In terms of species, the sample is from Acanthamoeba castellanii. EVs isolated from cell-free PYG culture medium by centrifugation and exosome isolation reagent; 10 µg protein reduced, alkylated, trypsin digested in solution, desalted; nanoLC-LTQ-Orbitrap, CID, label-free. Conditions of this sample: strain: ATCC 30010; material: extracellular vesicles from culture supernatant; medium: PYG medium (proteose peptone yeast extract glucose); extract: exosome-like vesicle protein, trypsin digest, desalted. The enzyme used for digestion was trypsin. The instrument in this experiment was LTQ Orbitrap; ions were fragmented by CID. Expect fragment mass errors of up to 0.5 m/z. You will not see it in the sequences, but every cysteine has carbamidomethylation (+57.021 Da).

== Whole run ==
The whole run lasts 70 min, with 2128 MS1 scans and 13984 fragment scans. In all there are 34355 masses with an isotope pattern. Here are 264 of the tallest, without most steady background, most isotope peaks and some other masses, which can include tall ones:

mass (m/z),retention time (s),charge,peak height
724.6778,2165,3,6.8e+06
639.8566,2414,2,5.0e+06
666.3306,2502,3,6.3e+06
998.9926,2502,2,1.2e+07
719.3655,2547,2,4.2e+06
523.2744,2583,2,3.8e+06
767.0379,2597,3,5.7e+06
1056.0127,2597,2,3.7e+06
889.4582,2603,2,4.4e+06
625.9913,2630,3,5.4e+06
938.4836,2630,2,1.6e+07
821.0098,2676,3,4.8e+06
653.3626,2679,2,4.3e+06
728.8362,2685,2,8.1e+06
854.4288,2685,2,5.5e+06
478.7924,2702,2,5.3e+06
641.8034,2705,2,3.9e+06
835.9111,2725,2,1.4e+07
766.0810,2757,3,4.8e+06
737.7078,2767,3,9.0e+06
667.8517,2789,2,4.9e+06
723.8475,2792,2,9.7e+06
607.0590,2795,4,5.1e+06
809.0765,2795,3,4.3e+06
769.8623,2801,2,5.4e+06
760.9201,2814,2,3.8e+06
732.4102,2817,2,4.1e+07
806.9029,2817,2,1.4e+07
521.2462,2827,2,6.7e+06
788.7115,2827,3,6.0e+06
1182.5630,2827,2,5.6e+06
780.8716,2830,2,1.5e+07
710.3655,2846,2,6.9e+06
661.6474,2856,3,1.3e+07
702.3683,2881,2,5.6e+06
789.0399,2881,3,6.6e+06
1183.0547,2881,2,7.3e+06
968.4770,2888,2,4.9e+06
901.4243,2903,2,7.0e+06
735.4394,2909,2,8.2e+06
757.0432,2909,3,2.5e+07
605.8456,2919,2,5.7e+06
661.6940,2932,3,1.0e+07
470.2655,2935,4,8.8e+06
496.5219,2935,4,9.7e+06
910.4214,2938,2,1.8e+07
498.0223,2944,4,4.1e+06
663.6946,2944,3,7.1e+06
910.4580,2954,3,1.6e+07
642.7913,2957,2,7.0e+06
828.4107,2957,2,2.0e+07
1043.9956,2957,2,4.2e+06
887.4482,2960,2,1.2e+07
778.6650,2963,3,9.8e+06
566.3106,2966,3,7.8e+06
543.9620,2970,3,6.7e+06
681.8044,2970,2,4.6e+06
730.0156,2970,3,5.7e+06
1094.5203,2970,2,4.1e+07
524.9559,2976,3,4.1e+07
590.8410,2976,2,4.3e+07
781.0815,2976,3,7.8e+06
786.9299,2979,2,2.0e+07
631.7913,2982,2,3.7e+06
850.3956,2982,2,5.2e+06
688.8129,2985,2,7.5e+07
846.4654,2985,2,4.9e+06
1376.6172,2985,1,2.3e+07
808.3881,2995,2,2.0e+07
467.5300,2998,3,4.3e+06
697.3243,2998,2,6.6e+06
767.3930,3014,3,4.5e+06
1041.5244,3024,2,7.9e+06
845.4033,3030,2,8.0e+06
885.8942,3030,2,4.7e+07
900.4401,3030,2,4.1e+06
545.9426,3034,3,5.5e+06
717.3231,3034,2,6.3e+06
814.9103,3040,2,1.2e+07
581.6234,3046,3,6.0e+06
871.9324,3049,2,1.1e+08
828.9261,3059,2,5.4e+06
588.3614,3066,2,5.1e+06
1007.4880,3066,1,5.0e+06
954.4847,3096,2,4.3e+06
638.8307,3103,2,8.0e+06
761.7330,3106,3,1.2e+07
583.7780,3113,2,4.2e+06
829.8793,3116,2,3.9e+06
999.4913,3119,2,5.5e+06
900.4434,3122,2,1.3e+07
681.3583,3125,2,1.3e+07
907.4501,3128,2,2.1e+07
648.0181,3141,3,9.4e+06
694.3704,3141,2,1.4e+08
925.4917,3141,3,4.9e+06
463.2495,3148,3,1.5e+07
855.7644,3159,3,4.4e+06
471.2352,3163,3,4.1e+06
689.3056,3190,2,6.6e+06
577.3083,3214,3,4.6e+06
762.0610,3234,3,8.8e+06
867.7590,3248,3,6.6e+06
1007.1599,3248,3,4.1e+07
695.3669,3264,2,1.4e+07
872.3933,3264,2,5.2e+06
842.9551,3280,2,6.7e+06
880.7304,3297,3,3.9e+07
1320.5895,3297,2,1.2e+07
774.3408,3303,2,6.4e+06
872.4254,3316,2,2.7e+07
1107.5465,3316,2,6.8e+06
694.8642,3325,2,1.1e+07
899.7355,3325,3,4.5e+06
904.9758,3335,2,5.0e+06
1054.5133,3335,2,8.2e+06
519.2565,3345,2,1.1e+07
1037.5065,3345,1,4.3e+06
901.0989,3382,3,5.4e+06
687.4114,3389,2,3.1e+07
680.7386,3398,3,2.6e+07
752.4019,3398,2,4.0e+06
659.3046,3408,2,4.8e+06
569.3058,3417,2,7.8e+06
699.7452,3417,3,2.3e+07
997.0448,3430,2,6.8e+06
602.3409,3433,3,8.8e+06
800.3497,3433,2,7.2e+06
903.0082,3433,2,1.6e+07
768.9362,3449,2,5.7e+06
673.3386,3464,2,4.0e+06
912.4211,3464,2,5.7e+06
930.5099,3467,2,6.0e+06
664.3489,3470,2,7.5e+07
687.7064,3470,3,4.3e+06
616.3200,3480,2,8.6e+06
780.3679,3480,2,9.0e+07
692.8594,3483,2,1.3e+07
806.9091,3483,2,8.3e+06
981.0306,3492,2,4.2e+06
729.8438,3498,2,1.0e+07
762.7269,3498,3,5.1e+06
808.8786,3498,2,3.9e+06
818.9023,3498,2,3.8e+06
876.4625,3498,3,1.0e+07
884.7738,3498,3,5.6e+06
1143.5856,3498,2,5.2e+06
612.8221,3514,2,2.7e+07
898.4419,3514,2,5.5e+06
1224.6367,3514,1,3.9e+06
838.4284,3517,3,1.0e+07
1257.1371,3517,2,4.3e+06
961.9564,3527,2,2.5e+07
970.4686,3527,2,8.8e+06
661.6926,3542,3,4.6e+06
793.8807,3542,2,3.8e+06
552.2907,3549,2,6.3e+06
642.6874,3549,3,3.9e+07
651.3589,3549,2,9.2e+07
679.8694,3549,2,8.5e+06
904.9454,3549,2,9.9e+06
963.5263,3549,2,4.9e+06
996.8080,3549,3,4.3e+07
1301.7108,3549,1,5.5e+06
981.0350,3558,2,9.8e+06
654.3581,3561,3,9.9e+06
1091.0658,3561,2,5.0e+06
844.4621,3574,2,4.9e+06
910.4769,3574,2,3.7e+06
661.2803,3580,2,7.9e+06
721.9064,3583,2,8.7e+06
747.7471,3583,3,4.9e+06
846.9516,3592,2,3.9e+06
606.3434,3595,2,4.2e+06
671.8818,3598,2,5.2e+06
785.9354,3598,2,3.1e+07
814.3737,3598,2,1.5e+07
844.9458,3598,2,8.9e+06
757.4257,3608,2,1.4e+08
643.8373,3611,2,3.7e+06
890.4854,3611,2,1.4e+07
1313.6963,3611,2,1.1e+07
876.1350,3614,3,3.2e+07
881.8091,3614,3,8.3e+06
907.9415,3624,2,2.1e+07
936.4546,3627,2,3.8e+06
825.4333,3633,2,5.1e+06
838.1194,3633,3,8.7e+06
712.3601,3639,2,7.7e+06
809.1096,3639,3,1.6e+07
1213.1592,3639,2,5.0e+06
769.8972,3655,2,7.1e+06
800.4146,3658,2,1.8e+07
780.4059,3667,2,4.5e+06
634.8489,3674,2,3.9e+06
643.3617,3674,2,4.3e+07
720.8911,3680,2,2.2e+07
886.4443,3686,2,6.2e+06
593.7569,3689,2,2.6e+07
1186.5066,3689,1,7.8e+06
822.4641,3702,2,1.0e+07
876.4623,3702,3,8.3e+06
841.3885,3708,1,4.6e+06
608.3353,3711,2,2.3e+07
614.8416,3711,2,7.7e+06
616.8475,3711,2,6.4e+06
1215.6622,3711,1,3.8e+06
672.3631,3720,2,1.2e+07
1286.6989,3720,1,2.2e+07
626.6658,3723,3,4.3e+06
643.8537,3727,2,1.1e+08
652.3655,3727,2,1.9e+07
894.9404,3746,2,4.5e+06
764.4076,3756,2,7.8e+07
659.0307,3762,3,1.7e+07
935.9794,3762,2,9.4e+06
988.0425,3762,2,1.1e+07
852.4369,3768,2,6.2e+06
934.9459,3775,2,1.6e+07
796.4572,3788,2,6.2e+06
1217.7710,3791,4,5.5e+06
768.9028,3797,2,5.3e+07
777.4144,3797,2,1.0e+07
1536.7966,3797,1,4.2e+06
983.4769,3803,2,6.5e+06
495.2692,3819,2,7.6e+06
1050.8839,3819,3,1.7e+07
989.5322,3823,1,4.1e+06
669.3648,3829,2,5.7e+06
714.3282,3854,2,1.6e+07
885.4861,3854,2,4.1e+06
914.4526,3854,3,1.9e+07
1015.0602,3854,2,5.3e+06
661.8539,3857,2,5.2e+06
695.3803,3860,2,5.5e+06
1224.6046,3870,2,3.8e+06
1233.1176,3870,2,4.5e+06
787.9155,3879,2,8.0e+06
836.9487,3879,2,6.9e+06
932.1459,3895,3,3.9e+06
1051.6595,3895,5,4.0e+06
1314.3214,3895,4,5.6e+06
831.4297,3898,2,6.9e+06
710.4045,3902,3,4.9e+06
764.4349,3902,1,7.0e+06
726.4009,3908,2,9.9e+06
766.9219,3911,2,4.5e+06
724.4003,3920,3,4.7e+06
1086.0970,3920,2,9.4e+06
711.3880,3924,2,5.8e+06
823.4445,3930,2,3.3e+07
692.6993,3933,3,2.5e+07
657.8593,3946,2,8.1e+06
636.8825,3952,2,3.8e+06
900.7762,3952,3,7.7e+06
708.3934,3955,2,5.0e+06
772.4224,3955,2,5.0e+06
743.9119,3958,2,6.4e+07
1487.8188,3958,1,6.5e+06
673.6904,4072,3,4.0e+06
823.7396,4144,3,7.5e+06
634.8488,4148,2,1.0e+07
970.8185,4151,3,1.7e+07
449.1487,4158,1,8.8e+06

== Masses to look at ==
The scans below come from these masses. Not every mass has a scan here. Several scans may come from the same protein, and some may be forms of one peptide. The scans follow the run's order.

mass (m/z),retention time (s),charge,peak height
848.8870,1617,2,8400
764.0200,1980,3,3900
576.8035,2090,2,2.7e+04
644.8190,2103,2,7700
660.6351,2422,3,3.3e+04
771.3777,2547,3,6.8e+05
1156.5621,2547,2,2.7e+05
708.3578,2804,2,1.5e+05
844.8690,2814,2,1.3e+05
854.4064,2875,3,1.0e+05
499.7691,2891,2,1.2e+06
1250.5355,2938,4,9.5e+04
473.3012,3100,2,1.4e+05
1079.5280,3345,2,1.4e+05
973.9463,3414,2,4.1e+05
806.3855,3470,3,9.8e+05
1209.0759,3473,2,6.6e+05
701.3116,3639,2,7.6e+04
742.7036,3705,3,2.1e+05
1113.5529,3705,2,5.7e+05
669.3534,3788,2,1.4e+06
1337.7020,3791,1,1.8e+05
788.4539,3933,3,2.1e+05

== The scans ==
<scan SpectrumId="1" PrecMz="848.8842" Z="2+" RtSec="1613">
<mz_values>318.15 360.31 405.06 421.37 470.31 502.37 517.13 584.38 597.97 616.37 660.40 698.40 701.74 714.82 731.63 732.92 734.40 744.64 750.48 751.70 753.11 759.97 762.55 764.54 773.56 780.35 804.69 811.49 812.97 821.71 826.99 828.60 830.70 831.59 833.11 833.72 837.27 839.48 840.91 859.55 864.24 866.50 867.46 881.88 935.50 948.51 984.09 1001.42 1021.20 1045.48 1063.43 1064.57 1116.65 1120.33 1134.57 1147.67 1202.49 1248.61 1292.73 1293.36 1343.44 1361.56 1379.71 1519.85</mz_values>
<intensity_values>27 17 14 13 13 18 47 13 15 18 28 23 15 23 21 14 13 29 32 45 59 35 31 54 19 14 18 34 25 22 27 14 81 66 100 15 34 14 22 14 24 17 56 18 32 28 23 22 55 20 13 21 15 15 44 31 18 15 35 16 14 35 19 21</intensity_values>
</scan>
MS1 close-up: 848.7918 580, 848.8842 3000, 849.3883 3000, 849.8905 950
Best match: LTYATQADAQAGTSPSD, high
Protein: Uncharacterized protein (ACA1_062680, L8GWC9)
Fragment assignments: 318.15 (y3), 360.31 (b3-H2O), 421.37 (a4), 616.37 (y7-H2O), 660.40 (b6-H2O), 762.55 (y8), 935.50 (b9), 948.51 (y10), 1045.48 (b10-H2O), 1116.65 (b11-H2O), 1134.57 (b11), 1147.67 (y12), 1248.61 (y13), 1292.73 (b13), 1379.71 (b14)

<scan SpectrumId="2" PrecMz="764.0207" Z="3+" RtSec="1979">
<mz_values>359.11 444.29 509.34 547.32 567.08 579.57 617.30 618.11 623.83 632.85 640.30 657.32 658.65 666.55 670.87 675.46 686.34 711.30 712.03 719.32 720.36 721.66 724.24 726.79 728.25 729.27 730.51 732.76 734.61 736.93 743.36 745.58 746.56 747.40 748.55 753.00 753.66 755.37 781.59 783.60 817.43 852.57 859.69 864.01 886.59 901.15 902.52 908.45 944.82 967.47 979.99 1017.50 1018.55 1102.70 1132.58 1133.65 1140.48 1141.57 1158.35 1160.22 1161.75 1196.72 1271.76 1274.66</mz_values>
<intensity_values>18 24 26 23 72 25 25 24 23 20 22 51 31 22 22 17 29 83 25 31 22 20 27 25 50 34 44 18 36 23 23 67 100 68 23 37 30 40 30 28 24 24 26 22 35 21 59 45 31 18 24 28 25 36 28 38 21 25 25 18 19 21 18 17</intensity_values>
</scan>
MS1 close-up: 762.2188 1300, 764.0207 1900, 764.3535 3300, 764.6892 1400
Best match: SGDQVVATESAIDPSASQADEGR, fairly high
Protein: Uncharacterized protein (ACA1_062680, L8GWC9)
Fragment assignments: 509.34 (y10++), 547.32 (y5), 567.08 (y11++), 640.30 (b7-NH3), 657.32 (b7), 658.65 (y13++), 675.46 (y6), 817.43 (y16++), 902.52 (y18++), 1017.50 (y10), 1132.58 (y11)

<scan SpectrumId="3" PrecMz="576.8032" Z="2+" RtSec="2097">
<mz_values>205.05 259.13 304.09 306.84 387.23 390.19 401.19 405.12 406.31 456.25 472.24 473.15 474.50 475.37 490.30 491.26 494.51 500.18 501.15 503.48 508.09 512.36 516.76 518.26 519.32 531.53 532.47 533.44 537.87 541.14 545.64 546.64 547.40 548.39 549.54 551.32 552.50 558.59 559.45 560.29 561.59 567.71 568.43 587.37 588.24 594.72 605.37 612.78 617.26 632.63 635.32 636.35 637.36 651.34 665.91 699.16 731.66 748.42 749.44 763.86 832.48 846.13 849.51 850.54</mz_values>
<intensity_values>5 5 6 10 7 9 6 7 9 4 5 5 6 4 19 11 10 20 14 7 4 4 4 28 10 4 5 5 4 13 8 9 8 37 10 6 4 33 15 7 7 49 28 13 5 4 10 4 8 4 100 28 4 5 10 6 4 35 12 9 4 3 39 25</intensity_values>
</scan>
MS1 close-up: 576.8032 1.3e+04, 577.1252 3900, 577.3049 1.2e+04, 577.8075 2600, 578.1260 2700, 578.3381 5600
Best match: FGVTLSGTSGAR, high
Protein: Right handed beta helix domain-containing protein (ACA1_063530, L8GWL8)
Fragment assignments: 205.05 (b2), 387.23 (b4-H2O), 390.19 (y4), 490.30 (a5), 491.26 (y5), 518.26 (b5), 519.32 (b5 isotope), 548.39 (y6), 549.54 (y6 isotope), 567.71 (parent-H2O++), 587.37 (b6-H2O), 588.24 (b6-H2O isotope), 605.37 (b6), 635.32 (y7), 636.35 (y7 isotope), 748.42 (y8), 749.44 (y8 isotope), 849.51 (y9)

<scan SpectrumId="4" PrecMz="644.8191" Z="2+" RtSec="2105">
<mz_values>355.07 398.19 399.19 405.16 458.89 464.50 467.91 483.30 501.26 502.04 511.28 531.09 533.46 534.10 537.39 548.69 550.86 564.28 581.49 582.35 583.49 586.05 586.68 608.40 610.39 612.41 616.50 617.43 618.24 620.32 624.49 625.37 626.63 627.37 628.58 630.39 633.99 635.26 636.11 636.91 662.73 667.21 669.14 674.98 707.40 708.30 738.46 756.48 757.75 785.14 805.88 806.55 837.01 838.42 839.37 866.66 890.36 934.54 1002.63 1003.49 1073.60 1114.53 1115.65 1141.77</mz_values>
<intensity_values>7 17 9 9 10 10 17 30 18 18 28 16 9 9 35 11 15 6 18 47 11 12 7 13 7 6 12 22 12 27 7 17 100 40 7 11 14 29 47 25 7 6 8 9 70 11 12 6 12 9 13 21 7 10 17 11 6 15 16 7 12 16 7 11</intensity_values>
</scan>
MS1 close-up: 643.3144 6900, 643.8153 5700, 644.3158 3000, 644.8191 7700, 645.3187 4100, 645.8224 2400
Best match: PDNAIAAM[Oxidation]GGSLR, medium
Protein: Uncharacterized protein (ACA1_062680, L8GWC9), if the peptide is right
Fragment assignments: 398.19 (b4), 483.30 (a5), 511.28 (b5), 564.28 (b6-H2O), 582.35 (b6), 583.49 (b6 isotope), 625.37 (a7), 636.11 (parent-H2O++), 707.40 (y7), 708.30 (y7 isotope), 839.37 (b9-H2O), 1114.53 (b12), 1115.65 (b12 isotope)

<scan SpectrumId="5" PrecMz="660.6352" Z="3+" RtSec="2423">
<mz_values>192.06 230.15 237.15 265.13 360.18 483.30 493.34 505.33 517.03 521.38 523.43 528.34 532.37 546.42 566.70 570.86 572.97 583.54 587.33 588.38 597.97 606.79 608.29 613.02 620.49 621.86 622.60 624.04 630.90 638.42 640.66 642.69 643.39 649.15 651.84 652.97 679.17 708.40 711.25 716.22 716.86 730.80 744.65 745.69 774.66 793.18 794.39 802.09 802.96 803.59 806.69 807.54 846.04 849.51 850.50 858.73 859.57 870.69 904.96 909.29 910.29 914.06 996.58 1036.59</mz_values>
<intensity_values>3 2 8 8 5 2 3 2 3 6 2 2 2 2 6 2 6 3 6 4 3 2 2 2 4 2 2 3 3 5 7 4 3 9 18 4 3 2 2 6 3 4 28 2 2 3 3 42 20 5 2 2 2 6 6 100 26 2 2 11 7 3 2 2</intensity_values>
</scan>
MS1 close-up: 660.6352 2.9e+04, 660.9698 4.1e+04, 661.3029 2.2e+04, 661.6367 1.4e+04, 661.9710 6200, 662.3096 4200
Best match: YTIDGEGAHTEWVSCVR, high
Protein: Guanine nucleotide-binding protein beta subunit, putative (ACA1_199990, L8H4P8)
Fragment assignments: 237.15 (a2), 265.13 (b2), 493.34 (b4), 521.38 (y4), 532.37 (b5-H2O), 587.33 (y9++), 620.49 (y5), 716.22 (y12++), 744.65 (y13++), 802.09 (y14++), 806.69 (y6), 858.73 (y15++), 909.29 (y16++), 1036.59 (y8)

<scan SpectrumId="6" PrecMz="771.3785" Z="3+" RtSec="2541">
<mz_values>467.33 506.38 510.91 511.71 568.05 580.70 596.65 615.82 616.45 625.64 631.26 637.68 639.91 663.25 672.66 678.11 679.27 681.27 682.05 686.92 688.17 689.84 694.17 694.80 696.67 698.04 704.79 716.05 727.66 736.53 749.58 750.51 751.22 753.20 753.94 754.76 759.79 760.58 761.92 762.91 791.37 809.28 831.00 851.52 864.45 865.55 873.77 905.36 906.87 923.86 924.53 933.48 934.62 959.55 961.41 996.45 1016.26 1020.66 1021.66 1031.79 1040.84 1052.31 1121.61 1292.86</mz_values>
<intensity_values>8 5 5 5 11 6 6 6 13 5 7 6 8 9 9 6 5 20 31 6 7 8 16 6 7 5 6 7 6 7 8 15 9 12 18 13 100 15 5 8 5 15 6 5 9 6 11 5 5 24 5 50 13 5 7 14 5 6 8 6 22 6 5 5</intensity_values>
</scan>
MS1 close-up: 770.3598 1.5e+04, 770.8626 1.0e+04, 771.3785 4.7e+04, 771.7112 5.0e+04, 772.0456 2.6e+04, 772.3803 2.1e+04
Best match: LTYATQADAQAGTSPSDGALAFR, fairly high
Protein: Uncharacterized protein (ACA1_062680, L8GWC9)
Fragment assignments: 506.38 (y4), 568.05 (b11++), 616.45 (y6-H2O or y13-H2O++), 625.64 (y13++), 749.58 (y7 or b7), 864.45 (b8), 865.55 (b8 isotope), 933.48 (y9), 934.62 (y9 isotope), 996.45 (b21++), 1020.66 (y10), 1121.61 (y11), 1292.86 (b13)

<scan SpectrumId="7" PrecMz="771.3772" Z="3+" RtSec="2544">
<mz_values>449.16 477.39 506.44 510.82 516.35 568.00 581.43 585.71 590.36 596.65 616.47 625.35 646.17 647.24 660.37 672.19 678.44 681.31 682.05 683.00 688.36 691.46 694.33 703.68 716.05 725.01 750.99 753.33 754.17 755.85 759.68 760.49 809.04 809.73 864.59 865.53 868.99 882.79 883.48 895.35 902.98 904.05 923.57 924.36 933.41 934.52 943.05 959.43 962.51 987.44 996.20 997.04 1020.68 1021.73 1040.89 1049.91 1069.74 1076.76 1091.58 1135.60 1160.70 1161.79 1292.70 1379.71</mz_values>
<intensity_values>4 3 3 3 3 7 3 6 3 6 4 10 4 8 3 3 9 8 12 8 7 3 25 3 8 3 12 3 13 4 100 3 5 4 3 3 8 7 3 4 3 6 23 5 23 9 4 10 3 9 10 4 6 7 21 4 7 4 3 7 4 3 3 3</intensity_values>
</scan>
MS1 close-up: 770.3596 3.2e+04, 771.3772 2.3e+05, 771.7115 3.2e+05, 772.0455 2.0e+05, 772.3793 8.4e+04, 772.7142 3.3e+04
The same precursor as scan 6 and at about the same time. The peaks in common include scan 6's b8, b13, b21++, y4, y9, y10 and y13++.
Best match: LTYATQADAQAGTSPSDGALAFR, fairly high
Protein: Uncharacterized protein (ACA1_062680, L8GWC9)
Fragment assignments: 449.16 (b4), 506.44 (y4), 625.35 (y13++), 647.24 (b13++), 660.37 (b6-H2O), 678.44 (b6), 725.01 (y15++), 864.59 (b8), 904.05 (b19++), 923.57 (y19-H2O++), 933.41 (y9), 934.52 (y9 isotope), 959.43 (y20-NH3++ or y20-H2O++), 987.44 (b21-H2O++ or b21-NH3++), 996.20 (b21++), 1020.68 (y10), 1040.89 (y21-H2O++ or y21-NH3++), 1292.70 (b13), 1379.71 (b14)

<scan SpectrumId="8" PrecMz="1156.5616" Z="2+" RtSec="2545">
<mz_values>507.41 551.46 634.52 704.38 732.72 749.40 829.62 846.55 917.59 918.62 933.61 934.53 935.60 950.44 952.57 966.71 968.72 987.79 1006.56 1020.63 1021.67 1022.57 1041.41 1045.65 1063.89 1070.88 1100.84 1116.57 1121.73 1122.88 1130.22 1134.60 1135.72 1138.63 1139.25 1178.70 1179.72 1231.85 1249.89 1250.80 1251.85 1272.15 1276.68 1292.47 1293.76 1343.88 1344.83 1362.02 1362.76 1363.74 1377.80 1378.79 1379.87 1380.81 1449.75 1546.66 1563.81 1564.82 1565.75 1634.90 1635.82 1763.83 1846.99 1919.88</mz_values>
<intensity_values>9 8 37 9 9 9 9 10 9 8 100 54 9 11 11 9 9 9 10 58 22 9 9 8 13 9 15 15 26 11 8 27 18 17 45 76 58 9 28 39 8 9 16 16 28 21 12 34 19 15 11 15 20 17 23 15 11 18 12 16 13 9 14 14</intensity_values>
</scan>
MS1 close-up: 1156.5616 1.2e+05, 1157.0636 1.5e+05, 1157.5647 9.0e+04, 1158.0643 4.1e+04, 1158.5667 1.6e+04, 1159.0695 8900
Same neutral mass as scan 7, in a different charge state and at about the same time. The peaks in common include that scan's b14, y9 and y10.
Best match: LTYATQADAQAGTSPSDGALAFR, high
Protein: Uncharacterized protein (ACA1_062680, L8GWC9)
Fragment assignments: 634.52 (y6), 749.40 (b7 or y7), 846.55 (b8-H2O), 917.59 (b9-H2O), 933.61 (y9), 934.53 (y9 isotope), 935.60 (b9), 1020.63 (y10), 1021.67 (y10 isotope), 1045.65 (b10-H2O), 1116.57 (b11-H2O), 1121.73 (y11), 1122.88 (y11 isotope), 1134.60 (b11), 1135.72 (b11 isotope), 1178.70 (y12), 1179.72 (y12 isotope), 1362.76 (b14-NH3), 1363.74 (b14-NH3 isotope), 1377.80 (y14), 1379.87 (b14), 1380.81 (b14 isotope), 1563.81 (y16 or b16), 1634.90 (y17), 1635.82 (y17 isotope), 1846.99 (y19-NH3), 1919.88 (b20)

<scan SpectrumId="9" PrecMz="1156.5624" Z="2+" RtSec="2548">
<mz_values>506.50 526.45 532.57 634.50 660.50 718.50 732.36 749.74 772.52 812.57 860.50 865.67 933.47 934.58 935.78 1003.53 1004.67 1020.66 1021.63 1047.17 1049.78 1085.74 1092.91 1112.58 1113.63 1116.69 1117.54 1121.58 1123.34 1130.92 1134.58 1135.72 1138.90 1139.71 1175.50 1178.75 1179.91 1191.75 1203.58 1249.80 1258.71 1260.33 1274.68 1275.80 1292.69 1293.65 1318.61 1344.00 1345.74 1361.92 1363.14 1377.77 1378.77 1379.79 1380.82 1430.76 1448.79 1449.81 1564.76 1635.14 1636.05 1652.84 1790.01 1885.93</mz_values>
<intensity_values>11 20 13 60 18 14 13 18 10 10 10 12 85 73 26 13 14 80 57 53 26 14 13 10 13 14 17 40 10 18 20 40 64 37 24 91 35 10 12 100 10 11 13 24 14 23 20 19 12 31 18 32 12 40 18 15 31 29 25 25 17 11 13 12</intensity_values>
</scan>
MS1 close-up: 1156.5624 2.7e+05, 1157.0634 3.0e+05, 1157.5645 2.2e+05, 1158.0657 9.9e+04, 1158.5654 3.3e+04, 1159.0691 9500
The same neutral mass as scan 7, at another charge and at about the same time. The peaks in common include that scan's b13, b14, y4, y9 and y10.
Best match: LTYATQADAQAGTSPSDGALAFR, high
Protein: Uncharacterized protein (ACA1_062680, L8GWC9)
Fragment assignments: 506.50 (y4), 634.50 (y6), 660.50 (b6-H2O), 732.36 (b7-NH3 or y7-NH3), 749.74 (y7 or b7), 933.47 (y9), 1003.53 (y10-NH3), 1020.66 (y10), 1021.63 (y10 isotope), 1049.78 (y21++), 1116.69 (b11-H2O), 1117.54 (b11-NH3), 1121.58 (y11), 1134.58 (b11), 1178.75 (y12), 1179.91 (y12 isotope), 1191.75 (b12), 1249.80 (y13), 1274.68 (b13-H2O), 1275.80 (b13-NH3), 1292.69 (b13), 1377.77 (y14), 1378.77 (y14 isotope), 1379.79 (b14), 1380.82 (b14 isotope), 1430.76 (y15-H2O), 1448.79 (y15), 1449.81 (y15 isotope), 1635.14 (y17), 1636.05 (y17 isotope), 1790.01 (b19-NH3)

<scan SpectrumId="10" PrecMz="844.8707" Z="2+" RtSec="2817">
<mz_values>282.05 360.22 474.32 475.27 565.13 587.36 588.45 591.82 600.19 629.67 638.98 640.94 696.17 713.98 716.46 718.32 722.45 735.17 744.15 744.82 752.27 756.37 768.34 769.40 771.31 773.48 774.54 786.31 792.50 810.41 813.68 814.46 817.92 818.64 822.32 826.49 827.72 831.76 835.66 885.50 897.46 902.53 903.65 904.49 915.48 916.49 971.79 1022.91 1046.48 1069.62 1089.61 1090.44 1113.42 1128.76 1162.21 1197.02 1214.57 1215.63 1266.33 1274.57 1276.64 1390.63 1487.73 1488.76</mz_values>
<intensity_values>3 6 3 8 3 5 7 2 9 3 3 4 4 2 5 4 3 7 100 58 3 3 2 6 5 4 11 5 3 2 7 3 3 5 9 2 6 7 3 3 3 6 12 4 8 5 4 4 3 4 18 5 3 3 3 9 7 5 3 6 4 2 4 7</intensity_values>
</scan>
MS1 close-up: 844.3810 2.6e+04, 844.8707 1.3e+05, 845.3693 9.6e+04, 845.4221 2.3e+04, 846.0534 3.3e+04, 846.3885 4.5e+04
Best match: SNPDWWEGELN[Deamidated]GQR, medium
Protein: Myosin IC heavy chain, putative (ACA1_173680, L8HHR2), if the peptide is right
Fragment assignments: 282.05 (b3-NH3), 360.22 (y3), 475.27 (y4), 588.45 (y5), 600.19 (b5), 744.15 (y12++), 756.37 (y7-H2O), 768.34 (b6-H2O), 769.40 (b6-NH3), 774.54 (y7), 786.31 (b6), 885.50 (y8-H2O), 897.46 (b7-H2O), 903.65 (y8), 904.49 (y8 isotope), 915.48 (b7), 916.49 (b7 isotope), 1089.61 (y9), 1090.44 (y9 isotope), 1214.57 (b10), 1215.63 (b10 isotope), 1390.63 (y11), 1487.73 (y12)

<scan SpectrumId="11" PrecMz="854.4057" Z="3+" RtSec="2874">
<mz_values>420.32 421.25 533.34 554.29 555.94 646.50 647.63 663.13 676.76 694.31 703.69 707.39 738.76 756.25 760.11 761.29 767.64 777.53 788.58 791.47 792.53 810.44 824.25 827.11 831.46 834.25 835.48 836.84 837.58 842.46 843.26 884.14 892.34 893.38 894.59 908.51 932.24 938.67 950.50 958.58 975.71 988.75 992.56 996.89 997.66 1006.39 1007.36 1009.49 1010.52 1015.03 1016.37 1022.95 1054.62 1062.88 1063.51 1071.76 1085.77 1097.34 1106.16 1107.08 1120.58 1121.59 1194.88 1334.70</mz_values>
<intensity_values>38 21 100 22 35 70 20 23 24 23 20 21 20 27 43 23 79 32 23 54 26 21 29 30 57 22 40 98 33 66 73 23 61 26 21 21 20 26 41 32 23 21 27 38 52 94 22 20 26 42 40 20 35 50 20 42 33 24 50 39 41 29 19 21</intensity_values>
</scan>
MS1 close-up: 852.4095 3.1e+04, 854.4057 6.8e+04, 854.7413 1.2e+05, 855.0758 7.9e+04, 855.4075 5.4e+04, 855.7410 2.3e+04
Best match: GHSGWVNSIATTTENNDMILSASR, fairly high
Protein: Guanine nucleotide-binding protein beta subunit, putative (ACA1_199990, L8H4P8)
Fragment assignments: 420.32 (y4), 533.34 (y5), 555.94 (b11++), 646.50 (y6), 647.63 (y6 isotope), 777.53 (y7), 835.48 (b16++), 884.14 (b17-H2O++), 892.34 (y8), 893.38 (y8 isotope), 938.67 (b9), 958.58 (b18++), 992.56 (b10-NH3), 1006.39 (y9), 1007.36 (y9 isotope), 1009.49 (b10), 1015.03 (b19++), 1071.76 (b20++), 1120.58 (y10), 1121.59 (y10 isotope)

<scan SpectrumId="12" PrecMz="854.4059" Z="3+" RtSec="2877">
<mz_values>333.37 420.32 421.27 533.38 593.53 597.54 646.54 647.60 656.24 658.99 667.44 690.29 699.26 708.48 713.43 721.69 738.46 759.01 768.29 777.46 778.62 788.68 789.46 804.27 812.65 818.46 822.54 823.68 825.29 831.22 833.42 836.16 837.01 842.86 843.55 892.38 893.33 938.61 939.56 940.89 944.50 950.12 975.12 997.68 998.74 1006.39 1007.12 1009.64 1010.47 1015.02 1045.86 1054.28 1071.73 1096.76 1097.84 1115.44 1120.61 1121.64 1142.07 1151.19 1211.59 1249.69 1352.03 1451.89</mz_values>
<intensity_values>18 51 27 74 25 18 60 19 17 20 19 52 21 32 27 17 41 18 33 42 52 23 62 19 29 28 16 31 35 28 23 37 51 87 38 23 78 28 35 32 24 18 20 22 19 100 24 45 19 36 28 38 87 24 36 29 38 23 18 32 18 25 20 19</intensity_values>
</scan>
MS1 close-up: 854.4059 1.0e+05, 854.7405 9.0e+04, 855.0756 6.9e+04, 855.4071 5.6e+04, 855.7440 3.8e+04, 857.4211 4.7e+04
Same precursor as scan 11 and at about the same time. Shared peaks include scan 11's b20++, y4, y5, y6, y7, y8, y9 and y10.
Best match: GHSGWVNSIATTTENNDMILSASR, high
Protein: Guanine nucleotide-binding protein beta subunit, putative (ACA1_199990, L8H4P8)
Fragment assignments: 333.37 (y3), 420.32 (y4), 533.38 (y5), 597.54 (b12-H2O++), 646.54 (y6), 647.60 (y6 isotope), 721.69 (b14++), 738.46 (b7), 777.46 (y7), 778.62 (b15++), 812.65 (y15++), 825.29 (b8), 892.38 (y8), 893.33 (b17++), 938.61 (b9), 1006.39 (y9), 1009.64 (b10), 1010.47 (b10 isotope), 1015.02 (b19++), 1071.73 (b20++), 1115.44 (b21++), 1120.61 (y10), 1121.64 (y10 isotope), 1211.59 (b12), 1249.69 (y11), 1451.89 (y13)

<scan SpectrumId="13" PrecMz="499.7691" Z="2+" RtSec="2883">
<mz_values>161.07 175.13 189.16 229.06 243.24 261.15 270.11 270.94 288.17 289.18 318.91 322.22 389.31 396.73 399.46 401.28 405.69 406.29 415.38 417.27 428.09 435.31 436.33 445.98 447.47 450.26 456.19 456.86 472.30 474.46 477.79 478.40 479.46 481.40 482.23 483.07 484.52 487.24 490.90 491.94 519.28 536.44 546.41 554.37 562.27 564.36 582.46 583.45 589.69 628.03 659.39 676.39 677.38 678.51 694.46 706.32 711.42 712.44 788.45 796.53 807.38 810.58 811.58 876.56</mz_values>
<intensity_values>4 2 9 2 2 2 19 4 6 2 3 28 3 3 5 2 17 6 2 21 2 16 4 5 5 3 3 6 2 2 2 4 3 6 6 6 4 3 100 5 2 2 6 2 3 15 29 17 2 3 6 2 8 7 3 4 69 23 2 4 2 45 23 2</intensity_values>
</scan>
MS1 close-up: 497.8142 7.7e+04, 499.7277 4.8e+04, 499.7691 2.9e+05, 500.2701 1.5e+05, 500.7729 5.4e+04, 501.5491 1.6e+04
Best match: STVEFIFR, high
Protein: Uncharacterized protein (ACA1_062680, L8GWC9)
Fragment assignments: 161.07 (a2), 175.13 (y1), 189.16 (b2), 270.11 (b3-H2O), 288.17 (b3), 322.22 (y2), 405.69 (y6++), 417.27 (b4), 435.31 (y3), 436.33 (y3 isotope), 490.90 (parent-H2O++), 564.36 (b5), 582.46 (y4), 659.39 (b6-H2O), 677.38 (b6), 694.46 (y5-NH3), 711.42 (y5), 712.44 (y5 isotope), 810.58 (y6), 811.58 (y6 isotope)

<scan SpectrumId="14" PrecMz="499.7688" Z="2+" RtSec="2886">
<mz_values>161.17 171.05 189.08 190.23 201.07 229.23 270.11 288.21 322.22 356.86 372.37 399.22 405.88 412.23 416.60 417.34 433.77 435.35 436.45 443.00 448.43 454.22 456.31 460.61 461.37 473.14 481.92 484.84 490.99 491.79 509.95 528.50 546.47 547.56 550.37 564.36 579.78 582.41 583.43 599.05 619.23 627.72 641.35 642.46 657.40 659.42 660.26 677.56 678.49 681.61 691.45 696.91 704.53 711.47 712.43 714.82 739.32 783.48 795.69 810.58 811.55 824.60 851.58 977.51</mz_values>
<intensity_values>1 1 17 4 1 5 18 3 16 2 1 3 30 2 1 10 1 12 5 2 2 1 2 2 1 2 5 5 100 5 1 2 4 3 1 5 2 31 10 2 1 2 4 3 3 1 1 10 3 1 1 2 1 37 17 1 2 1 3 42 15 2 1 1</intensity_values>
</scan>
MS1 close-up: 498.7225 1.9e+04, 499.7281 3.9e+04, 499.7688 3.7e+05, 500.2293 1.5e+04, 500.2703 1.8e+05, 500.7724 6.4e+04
Same precursor as scan 13 and at about the same time. The peaks in common include scan 13's b5, b6, y2, y3, y4, y5, y6 and y6++.
Best match: STVEFIFR, high
Protein: Uncharacterized protein (ACA1_062680, L8GWC9)
Fragment assignments: 189.08 (b2), 270.11 (b3-H2O), 288.21 (b3), 322.22 (y2), 399.22 (b4-H2O), 405.88 (y6++), 417.34 (b4 or y3-H2O), 435.35 (y3), 490.99 (parent-H2O++), 546.47 (b5-H2O), 564.36 (b5), 582.41 (y4), 583.43 (y4 isotope), 677.56 (b6), 678.49 (b6 isotope), 711.47 (y5), 712.43 (y5 isotope), 810.58 (y6), 811.55 (y6 isotope)

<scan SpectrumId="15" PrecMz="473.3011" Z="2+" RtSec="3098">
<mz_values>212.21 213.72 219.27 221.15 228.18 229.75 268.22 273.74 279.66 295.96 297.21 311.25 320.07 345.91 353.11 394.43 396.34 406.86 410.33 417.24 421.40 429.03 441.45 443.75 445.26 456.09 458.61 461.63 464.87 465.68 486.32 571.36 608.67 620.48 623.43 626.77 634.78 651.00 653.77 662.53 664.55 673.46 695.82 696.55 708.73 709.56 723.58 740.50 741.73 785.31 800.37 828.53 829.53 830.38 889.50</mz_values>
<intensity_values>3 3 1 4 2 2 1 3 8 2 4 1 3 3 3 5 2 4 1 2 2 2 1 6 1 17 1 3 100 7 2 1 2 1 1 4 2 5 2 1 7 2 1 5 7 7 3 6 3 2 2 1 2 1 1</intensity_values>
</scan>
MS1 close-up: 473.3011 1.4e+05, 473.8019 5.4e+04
Best match: not identified

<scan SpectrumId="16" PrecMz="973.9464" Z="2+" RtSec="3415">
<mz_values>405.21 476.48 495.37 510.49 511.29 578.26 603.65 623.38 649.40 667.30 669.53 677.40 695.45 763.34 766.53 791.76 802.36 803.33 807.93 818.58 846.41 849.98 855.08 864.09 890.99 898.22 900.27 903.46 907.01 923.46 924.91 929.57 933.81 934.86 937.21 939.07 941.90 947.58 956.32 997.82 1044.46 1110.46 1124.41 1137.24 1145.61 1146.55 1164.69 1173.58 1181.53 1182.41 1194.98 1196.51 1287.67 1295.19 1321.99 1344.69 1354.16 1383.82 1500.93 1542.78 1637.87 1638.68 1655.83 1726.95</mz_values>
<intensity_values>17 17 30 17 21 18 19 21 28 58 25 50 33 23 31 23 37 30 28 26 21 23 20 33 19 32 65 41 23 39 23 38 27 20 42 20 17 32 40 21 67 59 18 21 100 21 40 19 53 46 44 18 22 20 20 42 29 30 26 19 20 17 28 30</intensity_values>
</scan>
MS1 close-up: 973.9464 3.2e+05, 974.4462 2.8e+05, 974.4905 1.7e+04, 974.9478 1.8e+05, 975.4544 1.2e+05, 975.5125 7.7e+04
Best match: IFNEVYYDTPDNAIAAM, high
Protein: Uncharacterized protein (ACA1_062680, L8GWC9)
Fragment assignments: 405.21 (y4), 476.48 (y5), 766.53 (b6), 802.36 (y8), 903.46 (y9), 929.57 (b7), 1044.46 (b8), 1145.61 (b9), 1146.55 (b9 isotope), 1181.53 (y11), 1182.41 (y11 isotope), 1344.69 (y12), 1542.78 (b13), 1637.87 (b14-H2O), 1638.68 (b14-H2O isotope), 1655.83 (b14), 1726.95 (b15)

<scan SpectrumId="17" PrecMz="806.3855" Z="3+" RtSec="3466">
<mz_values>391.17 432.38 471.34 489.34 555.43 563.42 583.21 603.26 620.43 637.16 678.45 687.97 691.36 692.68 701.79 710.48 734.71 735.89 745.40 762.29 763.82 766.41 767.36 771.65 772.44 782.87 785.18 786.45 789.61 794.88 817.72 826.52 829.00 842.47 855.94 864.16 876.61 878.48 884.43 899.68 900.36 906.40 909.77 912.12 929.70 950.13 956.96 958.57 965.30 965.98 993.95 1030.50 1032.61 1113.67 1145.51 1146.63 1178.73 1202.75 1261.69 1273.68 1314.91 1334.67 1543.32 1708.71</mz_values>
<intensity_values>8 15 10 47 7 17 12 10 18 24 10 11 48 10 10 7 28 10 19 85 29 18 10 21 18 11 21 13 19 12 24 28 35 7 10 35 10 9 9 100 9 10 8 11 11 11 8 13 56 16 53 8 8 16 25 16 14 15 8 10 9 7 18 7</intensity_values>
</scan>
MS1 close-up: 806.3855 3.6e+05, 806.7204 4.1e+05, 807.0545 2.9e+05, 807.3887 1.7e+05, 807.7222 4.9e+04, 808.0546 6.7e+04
Best match: IFNEVYYDTPDNAIAAMGGSLR, fairly high
Protein: Uncharacterized protein (ACA1_062680, L8GWC9)
Fragment assignments: 432.38 (y4), 471.34 (y5-H2O), 489.34 (y5), 603.26 (b5 or y6-NH3), 620.43 (y6), 637.16 (y13++), 678.45 (y14-H2O++), 691.36 (y7), 762.29 (y8), 766.41 (b6), 767.36 (b6 isotope), 826.52 (y16++), 864.16 (b15++), 899.68 (b16++), 965.30 (b17++), 993.95 (b18++), 1145.51 (b9), 1146.63 (b9 isotope), 1708.71 (b15-H2O)

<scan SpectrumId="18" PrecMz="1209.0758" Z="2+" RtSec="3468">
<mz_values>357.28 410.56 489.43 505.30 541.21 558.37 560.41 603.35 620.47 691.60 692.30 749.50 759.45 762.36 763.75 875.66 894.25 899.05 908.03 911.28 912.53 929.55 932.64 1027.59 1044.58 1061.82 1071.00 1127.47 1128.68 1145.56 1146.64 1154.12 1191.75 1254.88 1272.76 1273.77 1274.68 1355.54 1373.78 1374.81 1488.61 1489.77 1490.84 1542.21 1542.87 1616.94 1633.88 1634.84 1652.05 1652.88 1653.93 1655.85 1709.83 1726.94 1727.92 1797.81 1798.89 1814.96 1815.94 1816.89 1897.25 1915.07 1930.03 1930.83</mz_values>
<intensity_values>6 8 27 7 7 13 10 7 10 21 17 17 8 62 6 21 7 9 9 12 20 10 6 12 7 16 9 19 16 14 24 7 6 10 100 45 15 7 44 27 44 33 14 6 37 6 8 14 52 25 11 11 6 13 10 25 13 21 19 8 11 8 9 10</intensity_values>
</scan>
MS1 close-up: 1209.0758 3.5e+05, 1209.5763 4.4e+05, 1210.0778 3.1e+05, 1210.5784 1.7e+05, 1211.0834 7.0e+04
The same neutral mass as scan 17, at another charge and at about the same time. The peaks in common include that scan's b9, y5, y6, y7 and y8.
Best match: IFNEVYYDTPDNAIAAMGGSLR, fairly high
Protein: Uncharacterized protein (ACA1_062680, L8GWC9)
Fragment assignments: 489.43 (y5), 620.47 (y6), 691.60 (y7), 749.50 (b6-NH3), 762.36 (y8), 875.66 (y9), 899.05 (y17-H2O++), 908.03 (y17++), 912.53 (b7-NH3), 929.55 (b7), 1027.59 (b8-NH3), 1044.58 (b8), 1127.47 (b9-H2O), 1145.56 (b9), 1254.88 (y13-H2O), 1272.76 (y13), 1273.77 (y13 isotope), 1373.78 (y14), 1374.81 (y14 isotope), 1488.61 (y15), 1489.77 (y15 isotope), 1542.87 (b13), 1633.88 (y16-H2O), 1634.84 (y16-NH3), 1652.05 (y16), 1652.88 (y16 isotope), 1655.85 (b14), 1709.83 (b15-NH3), 1726.94 (b15), 1727.92 (b15 isotope), 1797.81 (b16), 1798.89 (b16 isotope), 1814.96 (y17), 1815.94 (y17 isotope)

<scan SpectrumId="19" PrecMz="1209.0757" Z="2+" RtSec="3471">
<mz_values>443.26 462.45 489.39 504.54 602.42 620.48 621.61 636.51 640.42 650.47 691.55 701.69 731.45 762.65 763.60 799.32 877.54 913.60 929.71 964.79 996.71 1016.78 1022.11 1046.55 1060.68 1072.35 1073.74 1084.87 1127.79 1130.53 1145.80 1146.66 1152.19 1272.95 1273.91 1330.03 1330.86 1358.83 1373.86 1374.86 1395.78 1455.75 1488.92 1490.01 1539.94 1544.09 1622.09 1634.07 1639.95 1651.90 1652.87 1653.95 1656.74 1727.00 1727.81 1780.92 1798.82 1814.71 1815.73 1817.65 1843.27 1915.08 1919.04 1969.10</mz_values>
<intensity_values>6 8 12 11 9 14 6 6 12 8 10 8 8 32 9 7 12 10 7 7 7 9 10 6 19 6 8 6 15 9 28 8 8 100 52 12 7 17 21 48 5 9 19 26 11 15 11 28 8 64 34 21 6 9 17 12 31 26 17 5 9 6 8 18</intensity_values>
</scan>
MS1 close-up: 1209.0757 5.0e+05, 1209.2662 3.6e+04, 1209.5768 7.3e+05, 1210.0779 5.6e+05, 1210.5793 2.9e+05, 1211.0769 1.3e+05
Same precursor as scan 18 and at about the same time. The peaks in common include that scan's y5, y6, y7, y8, y13, y14, y15 and y16.
Best match: IFNEVYYDTPDNAIAAMGGSLR, high
Protein: Uncharacterized protein (ACA1_062680, L8GWC9)
Fragment assignments: 489.39 (y5), 504.54 (b4), 602.42 (y6-H2O), 620.48 (y6), 621.61 (y6 isotope), 691.55 (y7), 762.65 (y8), 763.60 (y8 isotope), 1022.11 (y19++), 1060.68 (y11), 1127.79 (b9-H2O), 1145.80 (b9), 1146.66 (b9 isotope), 1272.95 (y13), 1273.91 (y13 isotope), 1373.86 (y14), 1488.92 (y15), 1651.90 (y16), 1652.87 (y16 isotope), 1727.00 (b15), 1780.92 (b16-NH3), 1969.10 (b18-NH3)

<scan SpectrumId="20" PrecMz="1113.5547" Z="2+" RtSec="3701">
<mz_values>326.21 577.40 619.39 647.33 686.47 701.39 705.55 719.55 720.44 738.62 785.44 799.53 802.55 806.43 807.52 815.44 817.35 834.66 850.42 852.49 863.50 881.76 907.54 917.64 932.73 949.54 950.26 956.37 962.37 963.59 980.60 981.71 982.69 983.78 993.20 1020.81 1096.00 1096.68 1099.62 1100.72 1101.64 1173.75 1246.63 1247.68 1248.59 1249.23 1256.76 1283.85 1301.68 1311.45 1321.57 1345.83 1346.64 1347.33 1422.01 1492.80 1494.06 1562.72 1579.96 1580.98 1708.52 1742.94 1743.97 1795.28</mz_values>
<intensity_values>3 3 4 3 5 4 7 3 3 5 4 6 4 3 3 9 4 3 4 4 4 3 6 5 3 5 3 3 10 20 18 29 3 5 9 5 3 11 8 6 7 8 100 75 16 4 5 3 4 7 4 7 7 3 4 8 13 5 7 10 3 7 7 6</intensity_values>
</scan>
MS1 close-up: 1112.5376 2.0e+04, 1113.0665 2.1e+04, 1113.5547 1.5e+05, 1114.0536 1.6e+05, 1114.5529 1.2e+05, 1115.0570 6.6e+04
Best match: LEQLYSFVPELTTSVAHYE, high
Protein: Uncharacterized protein (ACA1_062680, L8GWC9)
Fragment assignments: 619.39 (a5), 647.33 (b5), 705.55 (y6), 806.43 (y7), 863.50 (b7-H2O), 907.54 (y8), 962.37 (b8-H2O), 963.59 (b8-NH3), 980.60 (b8), 1246.63 (y11), 1247.68 (y11 isotope), 1301.68 (b11-H2O), 1345.83 (y12), 1346.64 (y12 isotope), 1492.80 (y13), 1579.96 (y14), 1580.98 (a14), 1742.94 (y15), 1743.97 (y15 isotope)

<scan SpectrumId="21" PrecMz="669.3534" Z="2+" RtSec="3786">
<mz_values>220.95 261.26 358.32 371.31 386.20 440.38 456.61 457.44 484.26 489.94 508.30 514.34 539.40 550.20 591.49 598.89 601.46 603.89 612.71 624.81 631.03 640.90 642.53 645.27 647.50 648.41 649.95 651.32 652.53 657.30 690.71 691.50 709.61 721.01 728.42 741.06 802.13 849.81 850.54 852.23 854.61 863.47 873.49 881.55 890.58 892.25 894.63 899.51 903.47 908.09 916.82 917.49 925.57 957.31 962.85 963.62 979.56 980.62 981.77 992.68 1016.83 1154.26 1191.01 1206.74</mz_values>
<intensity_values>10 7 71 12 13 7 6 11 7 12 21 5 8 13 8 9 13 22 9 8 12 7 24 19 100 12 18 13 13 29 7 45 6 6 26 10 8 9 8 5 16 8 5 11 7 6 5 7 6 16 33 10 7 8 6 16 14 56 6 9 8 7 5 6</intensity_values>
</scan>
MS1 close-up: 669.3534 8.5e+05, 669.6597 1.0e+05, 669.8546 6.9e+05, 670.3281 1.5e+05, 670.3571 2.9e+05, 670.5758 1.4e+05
Against scan 20, the neutral mass is about 888.40 Da lighter. Recurring here: that scan's b5 and b8. Moved by the same mass: scan 20's y11 to 358.32 (y3 here), y12 to 457.44 (y4 here), y14 to 691.50 (y6 here), y15 to 854.61 (y7 here).
Best match: LEQLYSFVPEL, high
Protein: Uncharacterized protein (ACA1_062680, L8GWC9)
Fragment assignments: 261.26 (y2), 358.32 (y3), 371.31 (b3), 440.38 (y4-NH3), 457.44 (y4), 484.26 (b4), 647.50 (b5), 648.41 (b5 isotope), 691.50 (y6), 854.61 (y7), 863.47 (b7-H2O), 881.55 (b7), 963.62 (b8-NH3), 980.62 (b8), 981.77 (b8 isotope)

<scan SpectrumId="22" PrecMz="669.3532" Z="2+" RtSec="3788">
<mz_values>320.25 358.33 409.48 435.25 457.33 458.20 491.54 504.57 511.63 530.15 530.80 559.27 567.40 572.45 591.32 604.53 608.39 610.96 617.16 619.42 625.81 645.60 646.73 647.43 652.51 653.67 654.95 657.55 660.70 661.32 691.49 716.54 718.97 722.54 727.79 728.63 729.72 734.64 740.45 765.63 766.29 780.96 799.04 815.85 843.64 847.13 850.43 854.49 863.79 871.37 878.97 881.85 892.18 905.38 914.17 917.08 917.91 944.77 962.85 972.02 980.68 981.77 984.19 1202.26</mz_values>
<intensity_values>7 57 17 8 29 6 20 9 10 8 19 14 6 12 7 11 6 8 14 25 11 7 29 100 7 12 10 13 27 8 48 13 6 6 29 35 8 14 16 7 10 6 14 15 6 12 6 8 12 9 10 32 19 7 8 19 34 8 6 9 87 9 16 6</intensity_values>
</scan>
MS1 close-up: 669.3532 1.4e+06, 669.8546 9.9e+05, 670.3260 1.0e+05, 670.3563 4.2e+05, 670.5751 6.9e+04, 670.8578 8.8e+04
The same precursor as scan 21 and at about the same time. Recurring here: that scan's b5, b7, b8, y3, y4, y6 and y7.
Best match: LEQLYSFVPEL, high
Protein: Uncharacterized protein (ACA1_062680, L8GWC9)
Fragment assignments: 358.33 (y3), 457.33 (y4), 458.20 (y4 isotope), 604.53 (y5), 647.43 (b5), 660.70 (parent-H2O++), 691.49 (y6), 716.54 (b6-H2O), 734.64 (b6), 854.49 (y7), 881.85 (b7), 980.68 (b8), 981.77 (b8 isotope)

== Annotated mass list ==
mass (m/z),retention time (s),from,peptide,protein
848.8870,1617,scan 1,LTYATQADAQAGTSPSD,Uncharacterized protein (L8GWC9)
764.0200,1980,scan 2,SGDQVVATESAIDPSASQADEGR,Uncharacterized protein (L8GWC9)
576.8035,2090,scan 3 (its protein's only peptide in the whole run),FGVTLSGTSGAR,Right handed beta helix domain-containing protein (L8GWL8) (rests on one peptide)
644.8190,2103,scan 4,PDNAIAAM[Oxidation]GGSLR (uncertain),"Uncharacterized protein (L8GWC9), if the peptide is right"
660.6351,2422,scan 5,YTIDGEGAHTEWVSCVR,"Guanine nucleotide-binding protein beta subunit, putative (L8H4P8)"
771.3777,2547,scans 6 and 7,LTYATQADAQAGTSPSDGALAFR,Uncharacterized protein (L8GWC9)
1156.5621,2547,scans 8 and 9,LTYATQADAQAGTSPSDGALAFR,Uncharacterized protein (L8GWC9)
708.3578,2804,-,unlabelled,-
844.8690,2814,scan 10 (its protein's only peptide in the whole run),SNPDWWEGELN[Deamidated]GQR (uncertain),"Myosin IC heavy chain, putative (L8HHR2), if the peptide is right (rests on one peptide)"
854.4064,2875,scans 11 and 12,GHSGWVNSIATTTENNDMILSASR,"Guanine nucleotide-binding protein beta subunit, putative (L8H4P8)"
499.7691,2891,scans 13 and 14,STVEFIFR,Uncharacterized protein (L8GWC9)
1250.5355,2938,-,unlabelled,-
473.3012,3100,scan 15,unlabelled,-
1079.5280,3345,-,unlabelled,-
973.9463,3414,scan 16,IFNEVYYDTPDNAIAAM,Uncharacterized protein (L8GWC9)
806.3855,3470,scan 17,IFNEVYYDTPDNAIAAMGGSLR,Uncharacterized protein (L8GWC9)
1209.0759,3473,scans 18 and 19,IFNEVYYDTPDNAIAAMGGSLR,Uncharacterized protein (L8GWC9)
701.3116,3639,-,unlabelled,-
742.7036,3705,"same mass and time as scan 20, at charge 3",LEQLYSFVPELTTSVAHYE,Uncharacterized protein (L8GWC9)
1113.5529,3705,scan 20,LEQLYSFVPELTTSVAHYE,Uncharacterized protein (L8GWC9)
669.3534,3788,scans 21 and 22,LEQLYSFVPEL,Uncharacterized protein (L8GWC9)
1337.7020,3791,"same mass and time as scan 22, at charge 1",LEQLYSFVPEL,Uncharacterized protein (L8GWC9)
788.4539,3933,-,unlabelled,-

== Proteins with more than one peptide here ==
- Scans 1, 2, 6, 7, 8, 9, 13, 14, 16, 17, 18, 19, 20, 21 and 22: 8 peptides of Uncharacterized protein (ACA1_062680, L8GWC9). These scans cover residues 137-158, 176-206, 209-227 and 302-324 of its 377 residues. Scan 4 may belong here too.
- Scans 5, 11 and 12: 2 peptides of Guanine nucleotide-binding protein beta subunit, putative (ACA1_199990, L8H4P8). These scans cover residues 13-36 and 140-156 of its 321 residues.